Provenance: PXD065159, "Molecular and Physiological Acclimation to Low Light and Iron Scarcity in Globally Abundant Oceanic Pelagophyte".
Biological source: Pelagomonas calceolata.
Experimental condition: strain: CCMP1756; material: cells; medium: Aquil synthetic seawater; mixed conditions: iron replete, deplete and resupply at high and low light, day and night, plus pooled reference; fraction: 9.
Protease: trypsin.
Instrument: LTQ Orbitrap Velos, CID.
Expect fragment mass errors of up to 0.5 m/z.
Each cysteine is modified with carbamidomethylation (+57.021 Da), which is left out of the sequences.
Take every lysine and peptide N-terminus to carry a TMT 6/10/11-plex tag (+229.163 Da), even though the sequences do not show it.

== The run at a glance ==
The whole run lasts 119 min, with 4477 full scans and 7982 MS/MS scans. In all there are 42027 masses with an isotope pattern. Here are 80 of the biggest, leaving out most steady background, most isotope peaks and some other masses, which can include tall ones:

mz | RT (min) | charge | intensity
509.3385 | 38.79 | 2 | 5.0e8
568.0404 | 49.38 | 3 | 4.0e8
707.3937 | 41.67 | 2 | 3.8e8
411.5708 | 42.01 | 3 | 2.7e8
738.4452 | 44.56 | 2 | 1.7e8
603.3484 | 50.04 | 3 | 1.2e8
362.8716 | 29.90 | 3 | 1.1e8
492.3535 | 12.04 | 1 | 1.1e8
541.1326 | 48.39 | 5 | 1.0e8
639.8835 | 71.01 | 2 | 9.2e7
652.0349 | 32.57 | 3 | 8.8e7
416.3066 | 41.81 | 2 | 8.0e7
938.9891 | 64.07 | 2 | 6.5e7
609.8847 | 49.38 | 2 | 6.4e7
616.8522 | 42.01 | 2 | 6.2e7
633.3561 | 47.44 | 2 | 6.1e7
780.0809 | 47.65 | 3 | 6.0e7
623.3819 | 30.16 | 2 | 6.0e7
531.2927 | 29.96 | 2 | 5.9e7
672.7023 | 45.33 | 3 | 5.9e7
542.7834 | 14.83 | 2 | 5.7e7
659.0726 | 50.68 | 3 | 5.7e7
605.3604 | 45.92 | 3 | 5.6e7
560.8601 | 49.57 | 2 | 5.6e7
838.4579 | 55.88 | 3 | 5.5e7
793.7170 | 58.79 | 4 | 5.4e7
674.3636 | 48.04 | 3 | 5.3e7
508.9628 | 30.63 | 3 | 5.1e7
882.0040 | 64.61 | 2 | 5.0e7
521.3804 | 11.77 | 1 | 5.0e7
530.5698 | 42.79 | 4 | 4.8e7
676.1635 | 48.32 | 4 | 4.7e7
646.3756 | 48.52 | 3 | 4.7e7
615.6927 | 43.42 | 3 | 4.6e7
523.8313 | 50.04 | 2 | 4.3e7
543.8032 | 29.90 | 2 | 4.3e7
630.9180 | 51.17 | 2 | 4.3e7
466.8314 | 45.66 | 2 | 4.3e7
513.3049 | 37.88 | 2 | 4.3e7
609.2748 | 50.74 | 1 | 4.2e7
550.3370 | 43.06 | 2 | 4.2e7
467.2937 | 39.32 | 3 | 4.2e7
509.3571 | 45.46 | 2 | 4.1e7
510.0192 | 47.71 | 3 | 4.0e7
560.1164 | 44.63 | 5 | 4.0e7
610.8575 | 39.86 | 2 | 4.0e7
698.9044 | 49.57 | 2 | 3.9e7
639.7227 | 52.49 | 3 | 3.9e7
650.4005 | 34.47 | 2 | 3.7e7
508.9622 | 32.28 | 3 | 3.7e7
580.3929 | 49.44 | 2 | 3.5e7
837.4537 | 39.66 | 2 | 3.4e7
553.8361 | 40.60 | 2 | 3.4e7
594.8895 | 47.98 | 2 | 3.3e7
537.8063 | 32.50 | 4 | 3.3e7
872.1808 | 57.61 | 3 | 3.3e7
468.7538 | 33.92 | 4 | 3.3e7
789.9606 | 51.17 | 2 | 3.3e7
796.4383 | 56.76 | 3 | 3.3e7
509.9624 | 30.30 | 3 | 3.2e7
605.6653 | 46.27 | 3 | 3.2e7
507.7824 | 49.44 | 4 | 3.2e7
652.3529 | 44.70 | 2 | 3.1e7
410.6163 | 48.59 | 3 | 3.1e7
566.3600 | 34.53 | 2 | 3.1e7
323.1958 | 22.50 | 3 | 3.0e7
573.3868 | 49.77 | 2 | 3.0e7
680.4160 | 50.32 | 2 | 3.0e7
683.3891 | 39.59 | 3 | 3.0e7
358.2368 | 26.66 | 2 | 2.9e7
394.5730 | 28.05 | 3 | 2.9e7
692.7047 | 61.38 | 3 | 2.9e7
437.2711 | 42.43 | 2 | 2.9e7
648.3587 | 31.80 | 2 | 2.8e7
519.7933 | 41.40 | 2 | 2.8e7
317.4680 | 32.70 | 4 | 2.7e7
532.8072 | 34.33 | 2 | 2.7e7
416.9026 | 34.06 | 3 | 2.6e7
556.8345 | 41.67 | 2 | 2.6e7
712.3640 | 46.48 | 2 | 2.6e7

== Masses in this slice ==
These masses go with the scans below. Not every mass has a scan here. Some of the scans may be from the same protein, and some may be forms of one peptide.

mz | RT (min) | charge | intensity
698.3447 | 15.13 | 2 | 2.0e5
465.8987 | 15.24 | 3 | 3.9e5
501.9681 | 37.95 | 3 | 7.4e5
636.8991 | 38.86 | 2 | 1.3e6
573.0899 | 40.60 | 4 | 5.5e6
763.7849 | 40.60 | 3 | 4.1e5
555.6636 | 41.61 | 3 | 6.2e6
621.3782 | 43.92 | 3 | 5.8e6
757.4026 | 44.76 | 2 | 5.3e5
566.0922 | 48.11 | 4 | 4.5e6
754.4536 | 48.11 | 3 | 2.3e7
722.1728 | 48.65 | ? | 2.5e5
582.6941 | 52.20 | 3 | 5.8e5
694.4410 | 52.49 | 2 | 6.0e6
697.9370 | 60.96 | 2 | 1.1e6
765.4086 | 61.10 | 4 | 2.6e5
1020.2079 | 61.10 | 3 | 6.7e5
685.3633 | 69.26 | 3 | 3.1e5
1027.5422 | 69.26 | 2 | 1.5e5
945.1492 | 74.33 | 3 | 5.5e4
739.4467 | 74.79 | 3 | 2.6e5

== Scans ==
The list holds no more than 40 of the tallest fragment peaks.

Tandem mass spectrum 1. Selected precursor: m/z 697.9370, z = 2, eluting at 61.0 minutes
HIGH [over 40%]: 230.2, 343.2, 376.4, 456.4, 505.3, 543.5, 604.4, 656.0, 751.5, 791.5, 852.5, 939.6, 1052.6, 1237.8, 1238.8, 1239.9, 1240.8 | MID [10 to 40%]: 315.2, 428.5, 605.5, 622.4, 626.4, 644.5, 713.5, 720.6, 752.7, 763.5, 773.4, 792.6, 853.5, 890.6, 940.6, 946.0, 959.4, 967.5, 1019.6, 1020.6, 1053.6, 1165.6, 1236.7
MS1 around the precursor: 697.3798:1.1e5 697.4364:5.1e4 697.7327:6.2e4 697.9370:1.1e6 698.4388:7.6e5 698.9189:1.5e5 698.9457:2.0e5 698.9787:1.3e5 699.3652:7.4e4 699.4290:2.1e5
Identified fragments: 315.2 a1; 343.2 b1; 376.4 y1 or y4^2; 428.5 a2; 456.4 b2; 505.3 y2; 543.5 b3; 604.4 y3; 605.5 y3+i; 626.4 b4-18; 644.5 b4; 751.5 y4; 763.5 a5; 791.5 b5; 792.6 b5+i; 852.5 y5; 853.5 y5+i; 890.6 b6; 939.6 y6; 940.6 y6+i; 1019.6 b7; 1020.6 b7+i; 1052.6 y7; 1053.6 y7+i
Top hit: LLSTFVEK
Match probability: 99%
Protein: Importin N-terminal domain-containing protein (PECAL_5P21900, A0A8J2X2G4)

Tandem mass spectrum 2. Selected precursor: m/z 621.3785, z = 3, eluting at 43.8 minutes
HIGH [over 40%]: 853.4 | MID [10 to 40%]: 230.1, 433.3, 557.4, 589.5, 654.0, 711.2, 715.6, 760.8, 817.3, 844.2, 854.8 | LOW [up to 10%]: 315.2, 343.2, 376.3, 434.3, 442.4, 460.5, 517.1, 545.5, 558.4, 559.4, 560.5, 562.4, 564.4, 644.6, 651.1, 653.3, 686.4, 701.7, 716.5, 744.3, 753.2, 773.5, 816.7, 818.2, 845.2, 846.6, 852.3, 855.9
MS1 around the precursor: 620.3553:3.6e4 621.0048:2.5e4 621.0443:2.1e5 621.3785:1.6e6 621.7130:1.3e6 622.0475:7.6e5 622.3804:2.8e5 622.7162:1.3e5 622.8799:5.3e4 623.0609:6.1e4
Identified fragments: 315.2 a1; 343.2 b1; 376.3 y1; 433.3 y2; 434.3 y2+i; 442.4 b2; 460.5 y4^2; 517.1 y5^2; 545.5 y6^2; 557.4 b3; 558.4 b3+i; 562.4 y3; 644.6 y8-18^2; 651.1 b8^2; 653.3 y8^2; 686.4 b4; 711.2 y9^2; 715.6 b9^2; 760.8 y10^2; 773.5 b5
Top hit: IVDESGLKEGK
Match probability: 99%
Protein: KOW domain-containing protein (PCAL00307_LOCUS1065, A0A6U1L5V7)

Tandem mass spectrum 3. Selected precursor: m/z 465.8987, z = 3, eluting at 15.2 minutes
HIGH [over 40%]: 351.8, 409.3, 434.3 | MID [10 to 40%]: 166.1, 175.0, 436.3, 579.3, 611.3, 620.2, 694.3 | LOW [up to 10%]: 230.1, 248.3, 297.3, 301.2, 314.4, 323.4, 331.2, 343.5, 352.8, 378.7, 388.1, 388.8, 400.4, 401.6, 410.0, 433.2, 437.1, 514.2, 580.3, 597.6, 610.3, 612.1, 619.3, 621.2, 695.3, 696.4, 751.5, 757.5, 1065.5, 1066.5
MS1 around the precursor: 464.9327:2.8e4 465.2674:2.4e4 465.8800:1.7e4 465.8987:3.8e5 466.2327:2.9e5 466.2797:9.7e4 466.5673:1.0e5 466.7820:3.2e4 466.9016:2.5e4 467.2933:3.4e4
Identified fragments: 166.1 y2^2; 175.0 y1; 301.2 b1; 323.4 y5^2; 331.2 y2; 351.8 y6^2; 409.3 y7^2; 433.2 b6^2; 436.3 a2; 514.2 y4-17; 579.3 b3; 580.3 b3+i; 611.3 b9^2; 694.3 b4; 695.3 b4+i; 1065.5 b8; 1066.5 b8+i
Top hit: AYDDGNAERR
Match probability: 99%
Protein: KOW domain-containing protein (PCAL00307_LOCUS1065, A0A6U1L5V7)

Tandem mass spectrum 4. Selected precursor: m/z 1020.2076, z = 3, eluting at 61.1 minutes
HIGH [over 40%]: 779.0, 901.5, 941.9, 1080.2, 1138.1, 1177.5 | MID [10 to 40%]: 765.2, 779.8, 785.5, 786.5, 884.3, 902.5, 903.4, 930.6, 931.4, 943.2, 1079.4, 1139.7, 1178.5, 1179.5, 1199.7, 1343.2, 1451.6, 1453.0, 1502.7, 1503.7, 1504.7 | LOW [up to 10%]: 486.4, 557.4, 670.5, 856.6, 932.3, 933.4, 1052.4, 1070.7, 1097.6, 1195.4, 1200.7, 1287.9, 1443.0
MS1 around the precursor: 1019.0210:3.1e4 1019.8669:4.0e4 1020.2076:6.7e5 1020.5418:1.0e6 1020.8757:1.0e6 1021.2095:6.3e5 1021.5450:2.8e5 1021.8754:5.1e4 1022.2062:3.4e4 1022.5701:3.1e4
Identified fragments: 486.4 b2; 557.4 b3; 670.5 b4; 779.0 b10^2; 785.5 b5; 786.5 b5+i; 856.6 b6; 884.3 b12^2; 901.5 y8; 902.5 y8+i; 930.6 y14^2; 941.9 b13^2; 1070.7 b8; 1079.4 b15^2; 1177.5 y10; 1178.5 y10+i; 1195.4 y19^2; 1199.7 b9; 1200.7 b9+i; 1443.0 b22^2; 1502.7 y13; 1503.7 y13+i
Top hit: QQALDATLEKPLDFEPPAACVMR
Match probability: 99%
Protein: Transcription factor CBF/NF-Y/archaeal histone domain-containing protein (PCAL00307_LOCUS3397, A0A7S3ZMW5)

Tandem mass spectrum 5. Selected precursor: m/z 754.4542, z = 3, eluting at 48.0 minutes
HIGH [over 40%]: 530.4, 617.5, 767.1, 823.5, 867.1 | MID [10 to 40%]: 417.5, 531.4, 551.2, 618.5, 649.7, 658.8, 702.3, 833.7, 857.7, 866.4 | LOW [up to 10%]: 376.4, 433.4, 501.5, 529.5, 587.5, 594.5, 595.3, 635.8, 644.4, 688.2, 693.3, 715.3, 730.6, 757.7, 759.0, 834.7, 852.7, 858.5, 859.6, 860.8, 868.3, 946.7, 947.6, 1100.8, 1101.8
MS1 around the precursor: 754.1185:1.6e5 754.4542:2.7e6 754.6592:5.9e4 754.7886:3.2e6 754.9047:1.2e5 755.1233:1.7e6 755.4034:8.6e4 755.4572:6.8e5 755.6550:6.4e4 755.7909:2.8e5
Identified fragments: 376.4 y1; 417.5 b3^2; 433.4 y2; 501.5 b5^2; 530.4 y3; 531.4 y3+i; 551.2 b6^2; 587.5 b1; 594.5 b7^2; 617.5 y4; 618.5 y4+i; 649.7 b8-18^2; 658.8 b8^2; 693.3 b9-18^2; 702.3 b9^2; 730.6 y5; 757.7 b10-18^2; 823.5 b11^2; 833.7 b3; 834.7 b3+i; 857.7 b12-18^2; 866.4 b12^2; 946.7 y7; 947.6 y7+i; 1100.8 b6; 1101.8 b6+i
Top hit: KFVPAVSQSELSPGK
Match probability: 99%
Protein: Rieske domain-containing protein (PECAL_6P00680, A0A8J2T231)

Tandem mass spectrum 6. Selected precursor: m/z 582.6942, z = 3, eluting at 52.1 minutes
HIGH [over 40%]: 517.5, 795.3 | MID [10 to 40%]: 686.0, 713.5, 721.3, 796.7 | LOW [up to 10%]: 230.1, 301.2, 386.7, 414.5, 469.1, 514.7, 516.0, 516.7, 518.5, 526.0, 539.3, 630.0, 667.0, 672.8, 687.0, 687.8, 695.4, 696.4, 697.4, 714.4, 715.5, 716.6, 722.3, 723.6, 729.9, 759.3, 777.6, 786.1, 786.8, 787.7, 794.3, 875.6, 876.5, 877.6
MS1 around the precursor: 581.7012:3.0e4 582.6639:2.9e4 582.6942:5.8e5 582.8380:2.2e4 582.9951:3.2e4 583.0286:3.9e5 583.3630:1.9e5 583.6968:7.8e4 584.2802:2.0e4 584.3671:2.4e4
Identified fragments: 301.2 b1; 517.5 b5^2; 630.0 b7^2; 667.0 y9^2; 713.5 y6; 714.4 y6+i; 721.3 b9-18^2; 723.6 y10^2; 729.9 b9^2
Top hit: ALKFDQPLSLR
Match probability: 99%
Protein: Cleavage and polyadenylation specificity factor subunit 2 (PECAL_2P00640, A0A8J2SG67)

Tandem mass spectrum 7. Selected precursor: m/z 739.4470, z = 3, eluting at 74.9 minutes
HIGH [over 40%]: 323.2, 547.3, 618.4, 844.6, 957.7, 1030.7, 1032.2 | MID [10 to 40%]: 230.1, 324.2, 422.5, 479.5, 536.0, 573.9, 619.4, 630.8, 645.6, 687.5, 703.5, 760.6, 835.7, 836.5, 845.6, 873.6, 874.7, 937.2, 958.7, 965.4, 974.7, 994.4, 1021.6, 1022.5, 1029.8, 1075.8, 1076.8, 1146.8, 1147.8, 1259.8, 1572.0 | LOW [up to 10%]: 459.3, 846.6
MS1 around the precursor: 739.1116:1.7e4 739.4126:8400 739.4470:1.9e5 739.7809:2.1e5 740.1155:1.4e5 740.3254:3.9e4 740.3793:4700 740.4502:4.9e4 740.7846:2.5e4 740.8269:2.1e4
Identified fragments: 323.2 y3^2; 479.5 b7^2; 536.0 b8^2; 547.3 b3; 573.9 y8^2; 618.4 b4; 619.4 b4+i; 630.8 y9^2; 645.6 y3; 703.5 a5; 760.6 y4; 835.7 y13^2; 844.6 b6; 845.6 b6+i; 873.6 y5; 874.7 y5+i; 957.7 b7; 958.7 b7+i; 965.4 b14^2; 974.7 y6; 1021.6 b15^2; 1075.8 y7; 1076.8 y7+i; 1146.8 y8; 1147.8 y8+i; 1259.8 y9; 1572.0 b13
Top hit: DSDALLLLATTIDKLR
Match probability: 99%
Protein: Importin N-terminal domain-containing protein (PECAL_5P21900, A0A8J2X2G4)

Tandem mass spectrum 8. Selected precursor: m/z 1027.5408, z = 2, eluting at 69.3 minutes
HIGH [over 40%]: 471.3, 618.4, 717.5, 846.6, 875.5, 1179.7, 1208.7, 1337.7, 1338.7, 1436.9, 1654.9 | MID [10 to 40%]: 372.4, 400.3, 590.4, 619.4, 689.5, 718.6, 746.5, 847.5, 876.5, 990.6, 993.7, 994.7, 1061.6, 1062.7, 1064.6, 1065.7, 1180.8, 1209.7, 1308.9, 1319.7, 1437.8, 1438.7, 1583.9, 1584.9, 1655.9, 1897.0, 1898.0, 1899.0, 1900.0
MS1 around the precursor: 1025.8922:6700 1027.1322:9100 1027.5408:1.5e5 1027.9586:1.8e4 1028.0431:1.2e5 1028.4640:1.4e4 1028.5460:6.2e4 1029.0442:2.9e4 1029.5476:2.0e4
Identified fragments: 372.4 a2; 400.3 b2; 471.3 b3; 590.4 a4; 618.4 b4; 619.4 b4+i; 689.5 a5; 717.5 b5; 718.6 b5+i; 746.5 y7; 846.6 b6; 847.5 b6+i; 875.5 y8; 876.5 y8+i; 990.6 y9; 993.7 b7; 994.7 b7+i; 1061.6 y10; 1062.7 y10+i; 1064.6 b8; 1065.7 b8+i; 1179.7 b9; 1180.8 b9+i; 1208.7 y11; 1209.7 y11+i; 1308.9 b10; 1319.7 y12-18; 1337.7 y12; 1338.7 y12+i; 1436.9 y13; 1437.8 y13+i; 1583.9 y14; 1584.9 y14+i; 1654.9 y15; 1655.9 y15+i
Top hit: GIAFVEFADETQASLAR
Match probability: 99%
Protein: RRM domain-containing protein (PECAL_6P05510, A0A8J2X4I1)

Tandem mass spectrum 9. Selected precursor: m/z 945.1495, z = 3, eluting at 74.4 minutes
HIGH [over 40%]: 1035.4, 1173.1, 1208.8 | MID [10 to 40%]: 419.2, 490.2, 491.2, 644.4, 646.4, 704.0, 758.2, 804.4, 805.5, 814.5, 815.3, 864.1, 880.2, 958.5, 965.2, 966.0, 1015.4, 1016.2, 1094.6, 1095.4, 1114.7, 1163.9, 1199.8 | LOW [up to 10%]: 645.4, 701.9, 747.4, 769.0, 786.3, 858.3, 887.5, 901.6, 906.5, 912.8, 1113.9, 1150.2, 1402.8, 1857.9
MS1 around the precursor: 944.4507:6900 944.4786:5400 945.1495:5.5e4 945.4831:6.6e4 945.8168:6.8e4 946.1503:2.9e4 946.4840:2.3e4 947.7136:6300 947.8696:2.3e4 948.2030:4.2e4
Identified fragments: 419.2 y3; 490.2 y4; 491.2 y4+i; 644.4 b4; 645.4 b4+i; 646.4 y6; 747.4 y7; 758.2 b12^2; 786.3 y8-18; 804.4 y8; 805.5 y8+i; 814.5 b13^2; 880.2 b14^2; 887.5 y9-18; 958.5 y10-18; 965.2 b16^2; 1015.4 b17^2; 1035.4 b18-18^2; 1094.6 b19^2; 1095.4 y21^2; 1113.9 b20-18^2; 1208.8 y23^2; 1857.9 b15
Top hit: GMLLPDDDEADIIMVATGTGVAPFR
Match probability: 90%
Protein: ferredoxin--NADP(+) reductase (PCAL00307_LOCUS11690, A0A7S3ZWH3)

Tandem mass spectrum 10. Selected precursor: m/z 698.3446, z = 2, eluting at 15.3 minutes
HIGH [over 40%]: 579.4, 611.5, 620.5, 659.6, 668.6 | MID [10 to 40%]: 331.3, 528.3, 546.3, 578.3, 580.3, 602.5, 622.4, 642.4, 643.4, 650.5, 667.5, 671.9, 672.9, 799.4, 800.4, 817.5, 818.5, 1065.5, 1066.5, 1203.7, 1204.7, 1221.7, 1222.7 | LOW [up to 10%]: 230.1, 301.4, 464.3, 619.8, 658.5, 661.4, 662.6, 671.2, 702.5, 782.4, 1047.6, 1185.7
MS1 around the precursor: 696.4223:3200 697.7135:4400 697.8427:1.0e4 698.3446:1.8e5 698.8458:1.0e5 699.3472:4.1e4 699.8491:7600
Same neutral mass as scan 3, at another charge and at about the same time. Recurring here: scan 3's b1, b3, b8, b9^2 and y2.
Identified fragments: 301.4 b1; 331.3 y2; 464.3 b2; 579.4 b3; 580.3 b3+i; 602.5 b9-18^2; 611.5 b9^2; 702.5 y6; 799.4 y7-18; 817.5 y7; 818.5 y7+i; 1047.6 b8-18; 1065.5 b8; 1066.5 b8+i; 1203.7 b9-18; 1204.7 b9-18+i; 1221.7 b9; 1222.7 b9+i
Top hit: AYDDGNAERR
Match probability: 98%
Protein: KOW domain-containing protein (PCAL00307_LOCUS1065, A0A6U1L5V7)

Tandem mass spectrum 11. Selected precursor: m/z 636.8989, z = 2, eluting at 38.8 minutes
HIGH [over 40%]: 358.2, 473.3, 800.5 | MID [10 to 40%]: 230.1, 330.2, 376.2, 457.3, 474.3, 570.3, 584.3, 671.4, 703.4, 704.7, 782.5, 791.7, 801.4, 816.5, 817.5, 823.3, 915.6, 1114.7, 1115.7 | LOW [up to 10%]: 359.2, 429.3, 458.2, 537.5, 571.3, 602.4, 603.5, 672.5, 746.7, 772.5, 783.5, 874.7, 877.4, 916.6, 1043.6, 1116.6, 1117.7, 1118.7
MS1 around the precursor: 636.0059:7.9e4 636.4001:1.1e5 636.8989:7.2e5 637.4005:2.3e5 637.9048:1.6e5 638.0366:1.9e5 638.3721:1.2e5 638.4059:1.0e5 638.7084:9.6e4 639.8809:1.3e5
Identified fragments: 330.2 a1; 358.2 b1; 376.2 y1; 429.3 a2; 457.3 b2; 458.2 b2+i; 473.3 y2; 474.3 y2+i; 570.3 b3; 571.3 b3+i; 584.3 y3-18; 602.4 y3; 671.4 b4; 672.5 b4+i; 703.4 y4; 772.5 a5; 782.5 b5-18; 800.5 b5; 801.4 b5+i; 816.5 y5; 817.5 y5+i; 915.6 y6; 916.6 y6+i
Top hit: QVLTEPK
Match probability: 99%
Protein: ClpX-type ZB domain-containing protein (PECAL_1P31420, A0A8J2S721)

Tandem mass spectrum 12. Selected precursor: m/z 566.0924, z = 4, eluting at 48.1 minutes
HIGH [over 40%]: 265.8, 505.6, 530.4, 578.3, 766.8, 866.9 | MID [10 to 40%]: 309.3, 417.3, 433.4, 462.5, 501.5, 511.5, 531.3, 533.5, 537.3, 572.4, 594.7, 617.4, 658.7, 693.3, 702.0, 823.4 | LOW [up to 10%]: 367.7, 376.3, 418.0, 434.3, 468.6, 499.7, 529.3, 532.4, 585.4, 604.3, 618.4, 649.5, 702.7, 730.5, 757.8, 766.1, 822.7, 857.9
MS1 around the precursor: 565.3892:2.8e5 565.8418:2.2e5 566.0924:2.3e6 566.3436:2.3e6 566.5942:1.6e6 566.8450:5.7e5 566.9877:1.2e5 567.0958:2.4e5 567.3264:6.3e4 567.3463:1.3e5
The same neutral mass as scan 5, at another charge and at about the same time. Shared peaks include scan 5's b9^2, b11^2, b12^2, y1, y2, y3, y4 and y5.
Identified fragments: 265.8 y3^2; 309.3 y4^2; 376.3 y1; 417.3 b3^2; 433.4 y2; 434.3 y2+i; 501.5 b5^2; 530.4 y3; 531.3 y3+i; 572.4 y9-18^2; 585.4 b7-18^2; 594.7 b7^2; 617.4 y4; 618.4 y4+i; 649.5 b8-18^2; 658.7 b8^2; 702.0 b9^2; 730.5 y5; 757.8 b10-18^2; 766.8 b10^2; 823.4 b11^2; 866.9 b12^2
Top hit: KFVPAVSQSELSPGK
Match probability: 99%
Protein: Rieske domain-containing protein (PECAL_6P00680, A0A8J2T231)

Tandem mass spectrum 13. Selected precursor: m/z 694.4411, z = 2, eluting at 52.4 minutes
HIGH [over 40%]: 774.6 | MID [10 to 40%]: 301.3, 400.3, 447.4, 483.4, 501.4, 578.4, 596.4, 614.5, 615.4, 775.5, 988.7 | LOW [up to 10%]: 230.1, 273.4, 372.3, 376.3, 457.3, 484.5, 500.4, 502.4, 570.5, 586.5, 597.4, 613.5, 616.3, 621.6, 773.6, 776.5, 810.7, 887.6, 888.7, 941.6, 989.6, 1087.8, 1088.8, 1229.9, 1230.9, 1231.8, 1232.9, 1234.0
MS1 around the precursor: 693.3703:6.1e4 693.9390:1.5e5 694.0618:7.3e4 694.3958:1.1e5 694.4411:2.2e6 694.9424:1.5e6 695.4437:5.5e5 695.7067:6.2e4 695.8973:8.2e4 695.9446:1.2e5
Identified fragments: 301.3 b1; 372.3 a2; 376.3 y1; 400.3 b2; 447.4 y2; 483.4 b3-18; 484.5 b3-18+i; 501.4 b3; 502.4 b3+i; 578.4 y3; 586.5 a4; 596.4 b4-18; 597.4 b4-18+i; 614.5 b4; 615.4 b4+i; 774.6 y5; 775.5 y5+i; 810.7 b6; 887.6 y6; 888.7 y6+i; 941.6 b7; 988.7 y7; 989.6 y7+i; 1087.8 y8; 1088.8 y8+i
Top hit: AVTIPVMAK
Match probability: 99%
Protein: pyridoxal 5'-phosphate synthase (glutamine hydrolyzing) (PCAL00307_LOCUS5345, A0A7S3ZPL8)

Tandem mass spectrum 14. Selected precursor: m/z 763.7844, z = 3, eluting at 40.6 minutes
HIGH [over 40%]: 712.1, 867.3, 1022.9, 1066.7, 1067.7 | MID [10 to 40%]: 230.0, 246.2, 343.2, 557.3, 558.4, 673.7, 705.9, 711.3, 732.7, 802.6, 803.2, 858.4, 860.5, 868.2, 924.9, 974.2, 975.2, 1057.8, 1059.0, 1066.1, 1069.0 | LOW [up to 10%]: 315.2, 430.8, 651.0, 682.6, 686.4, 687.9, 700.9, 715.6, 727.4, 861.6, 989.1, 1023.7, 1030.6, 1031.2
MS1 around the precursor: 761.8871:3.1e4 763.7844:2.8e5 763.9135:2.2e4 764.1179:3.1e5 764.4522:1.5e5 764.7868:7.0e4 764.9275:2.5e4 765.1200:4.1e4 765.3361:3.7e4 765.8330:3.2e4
Compared with scan 2, the neutral mass is about 427.22 Da heavier. Recurring here: scan 2's b1, b3, b4, b8^2 and b9^2. Shifted by that mass, divided by the ion's charge: scan 2's y2 to 860.5 (y6 here), y8^2 to 867.3 (y12^2 here), y9^2 to 924.9 (y13^2 here), y10^2 to 974.2 (y14^2 here).
Identified fragments: 246.2 y2; 315.2 a1; 343.2 b1; 430.8 y6^2; 557.3 b3; 558.4 b3+i; 651.0 b8^2; 686.4 b4; 705.9 b14^3; 715.6 b9^2; 802.6 y11^2; 860.5 y6; 861.6 y6+i; 867.3 y12^2; 924.9 y13^2; 974.2 y14^2; 1022.9 b13^2
Top hit: IVDESGLKEGKAEAR
Match probability: 99%
Protein: KOW domain-containing protein (PCAL00307_LOCUS1065, A0A6U1L5V7)

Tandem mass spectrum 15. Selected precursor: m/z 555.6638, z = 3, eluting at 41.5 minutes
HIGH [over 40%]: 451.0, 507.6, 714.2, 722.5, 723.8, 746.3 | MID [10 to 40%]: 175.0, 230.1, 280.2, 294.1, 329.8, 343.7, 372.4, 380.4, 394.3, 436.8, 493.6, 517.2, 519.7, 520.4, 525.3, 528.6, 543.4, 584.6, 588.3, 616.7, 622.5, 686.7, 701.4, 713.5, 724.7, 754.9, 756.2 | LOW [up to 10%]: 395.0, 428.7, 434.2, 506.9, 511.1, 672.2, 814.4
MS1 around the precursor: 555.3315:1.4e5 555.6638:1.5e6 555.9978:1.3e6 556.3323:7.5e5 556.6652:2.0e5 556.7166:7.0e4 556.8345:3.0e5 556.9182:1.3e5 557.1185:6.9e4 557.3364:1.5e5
Identified fragments: 175.0 y1; 343.7 b2^2; 394.3 b3^2; 434.2 y4; 451.0 b4^2; 507.6 b5^2; 616.7 b7^2; 686.7 b2; 746.3 b10^2
Top hit: KVTLLAM(ox)SGDR
Match probability: 99%
Protein: ATP synthase gamma chain, chloroplastic (PECAL_2P14720, A0A8J2SDI0)

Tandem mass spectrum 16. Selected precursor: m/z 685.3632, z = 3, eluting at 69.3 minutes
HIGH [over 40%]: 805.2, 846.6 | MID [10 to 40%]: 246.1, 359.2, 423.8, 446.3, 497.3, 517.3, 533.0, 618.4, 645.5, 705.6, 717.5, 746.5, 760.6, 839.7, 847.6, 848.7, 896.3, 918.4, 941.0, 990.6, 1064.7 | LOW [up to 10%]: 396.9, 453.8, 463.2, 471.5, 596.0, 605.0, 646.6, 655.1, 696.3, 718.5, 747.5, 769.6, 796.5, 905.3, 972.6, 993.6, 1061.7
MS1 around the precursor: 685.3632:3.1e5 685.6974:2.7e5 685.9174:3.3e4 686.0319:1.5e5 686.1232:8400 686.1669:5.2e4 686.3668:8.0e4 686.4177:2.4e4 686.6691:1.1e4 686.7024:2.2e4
The same neutral mass as scan 8, at another charge and at about the same time. The peaks in common include scan 8's b4, b5, b6, b7, b8, y7, y9 and y10.
Identified fragments: 246.1 y2; 359.2 y3; 423.8 b6^2; 446.3 y4; 471.5 b3; 497.3 b7^2; 517.3 y5; 533.0 b8^2; 596.0 y11-18^2; 605.0 y11^2; 618.4 b4; 645.5 y6; 646.6 y6+i; 655.1 b10^2; 696.3 b11-18^2; 705.6 b11^2; 717.5 b5; 718.5 b5+i; 746.5 y7; 747.5 y7+i; 760.6 b12-18^2; 769.6 b12^2; 805.2 b13^2; 839.7 b14-18^2; 846.6 b6; 847.6 b6+i; 848.7 b14^2; 896.3 b15-18^2; 905.3 b15^2; 972.6 y9-18; 990.6 y9; 993.6 b7; 1061.7 y10; 1064.7 b8
Top hit: GIAFVEFADETQASLAR
Match probability: 99%
Protein: RRM domain-containing protein (PECAL_6P05510, A0A8J2X4I1)

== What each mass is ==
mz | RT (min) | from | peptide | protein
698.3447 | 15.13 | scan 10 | AYDDGNAERR | KOW domain-containing protein (A0A6U1L5V7)
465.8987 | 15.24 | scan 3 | AYDDGNAERR | KOW domain-containing protein (A0A6U1L5V7)
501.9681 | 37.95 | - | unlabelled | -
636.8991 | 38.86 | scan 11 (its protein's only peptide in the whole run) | QVLTEPK | ClpX-type ZB domain-containing protein (A0A8J2S721) (rests on one peptide)
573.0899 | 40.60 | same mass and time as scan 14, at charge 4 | IVDESGLKEGKAEAR | KOW domain-containing protein (A0A6U1L5V7)
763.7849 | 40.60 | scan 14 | IVDESGLKEGKAEAR | KOW domain-containing protein (A0A6U1L5V7)
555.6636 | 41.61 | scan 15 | KVTLLAM(ox)SGDR | ATP synthase gamma chain, chloroplastic (A0A8J2SDI0)
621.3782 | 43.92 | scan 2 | IVDESGLKEGK | KOW domain-containing protein (A0A6U1L5V7)
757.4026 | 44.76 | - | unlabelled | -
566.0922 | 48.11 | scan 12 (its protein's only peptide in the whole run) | KFVPAVSQSELSPGK | Rieske domain-containing protein (A0A8J2T231) (rests on one peptide)
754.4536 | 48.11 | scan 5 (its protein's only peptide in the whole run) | KFVPAVSQSELSPGK | Rieske domain-containing protein (A0A8J2T231) (rests on one peptide)
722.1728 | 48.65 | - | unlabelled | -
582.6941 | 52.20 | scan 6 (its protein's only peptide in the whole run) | ALKFDQPLSLR | Cleavage and polyadenylation specificity factor subunit 2 (A0A8J2SG67) (rests on one peptide)
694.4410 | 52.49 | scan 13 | AVTIPVMAK | pyridoxal 5'-phosphate synthase (glutamine hydrolyzing) (A0A7S3ZPL8)
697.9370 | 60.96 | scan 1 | LLSTFVEK | Importin N-terminal domain-containing protein (A0A8J2X2G4)
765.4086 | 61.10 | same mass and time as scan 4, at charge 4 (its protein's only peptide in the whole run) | QQALDATLEKPLDFEPPAACVMR | Transcription factor CBF/NF-Y/archaeal histone domain-containing protein (A0A7S3ZMW5) (rests on one peptide)
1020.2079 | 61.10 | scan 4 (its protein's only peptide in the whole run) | QQALDATLEKPLDFEPPAACVMR | Transcription factor CBF/NF-Y/archaeal histone domain-containing protein (A0A7S3ZMW5) (rests on one peptide)
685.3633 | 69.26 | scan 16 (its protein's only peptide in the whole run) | GIAFVEFADETQASLAR | RRM domain-containing protein (A0A8J2X4I1) (rests on one peptide)
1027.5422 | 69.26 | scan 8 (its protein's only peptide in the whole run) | GIAFVEFADETQASLAR | RRM domain-containing protein (A0A8J2X4I1) (rests on one peptide)
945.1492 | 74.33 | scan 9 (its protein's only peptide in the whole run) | GMLLPDDDEADIIMVATGTGVAPFR | ferredoxin--NADP(+) reductase (A0A7S3ZWH3) (rests on one peptide)
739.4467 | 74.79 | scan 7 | DSDALLLLATTIDKLR | Importin N-terminal domain-containing protein (A0A8J2X2G4)

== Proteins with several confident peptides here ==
- Scans 1 and 7: 2 peptides of Importin N-terminal domain-containing protein (PECAL_5P21900, A0A8J2X2G4). These scans cover residues 788-795 and 831-846 of its 1109 residues.
- Scans 2, 3, 10 and 14: 3 peptides of KOW domain-containing protein (PCAL00307_LOCUS1065, A0A6U1L5V7). These scans cover residues 27-36 and 93-107 of its 142 residues.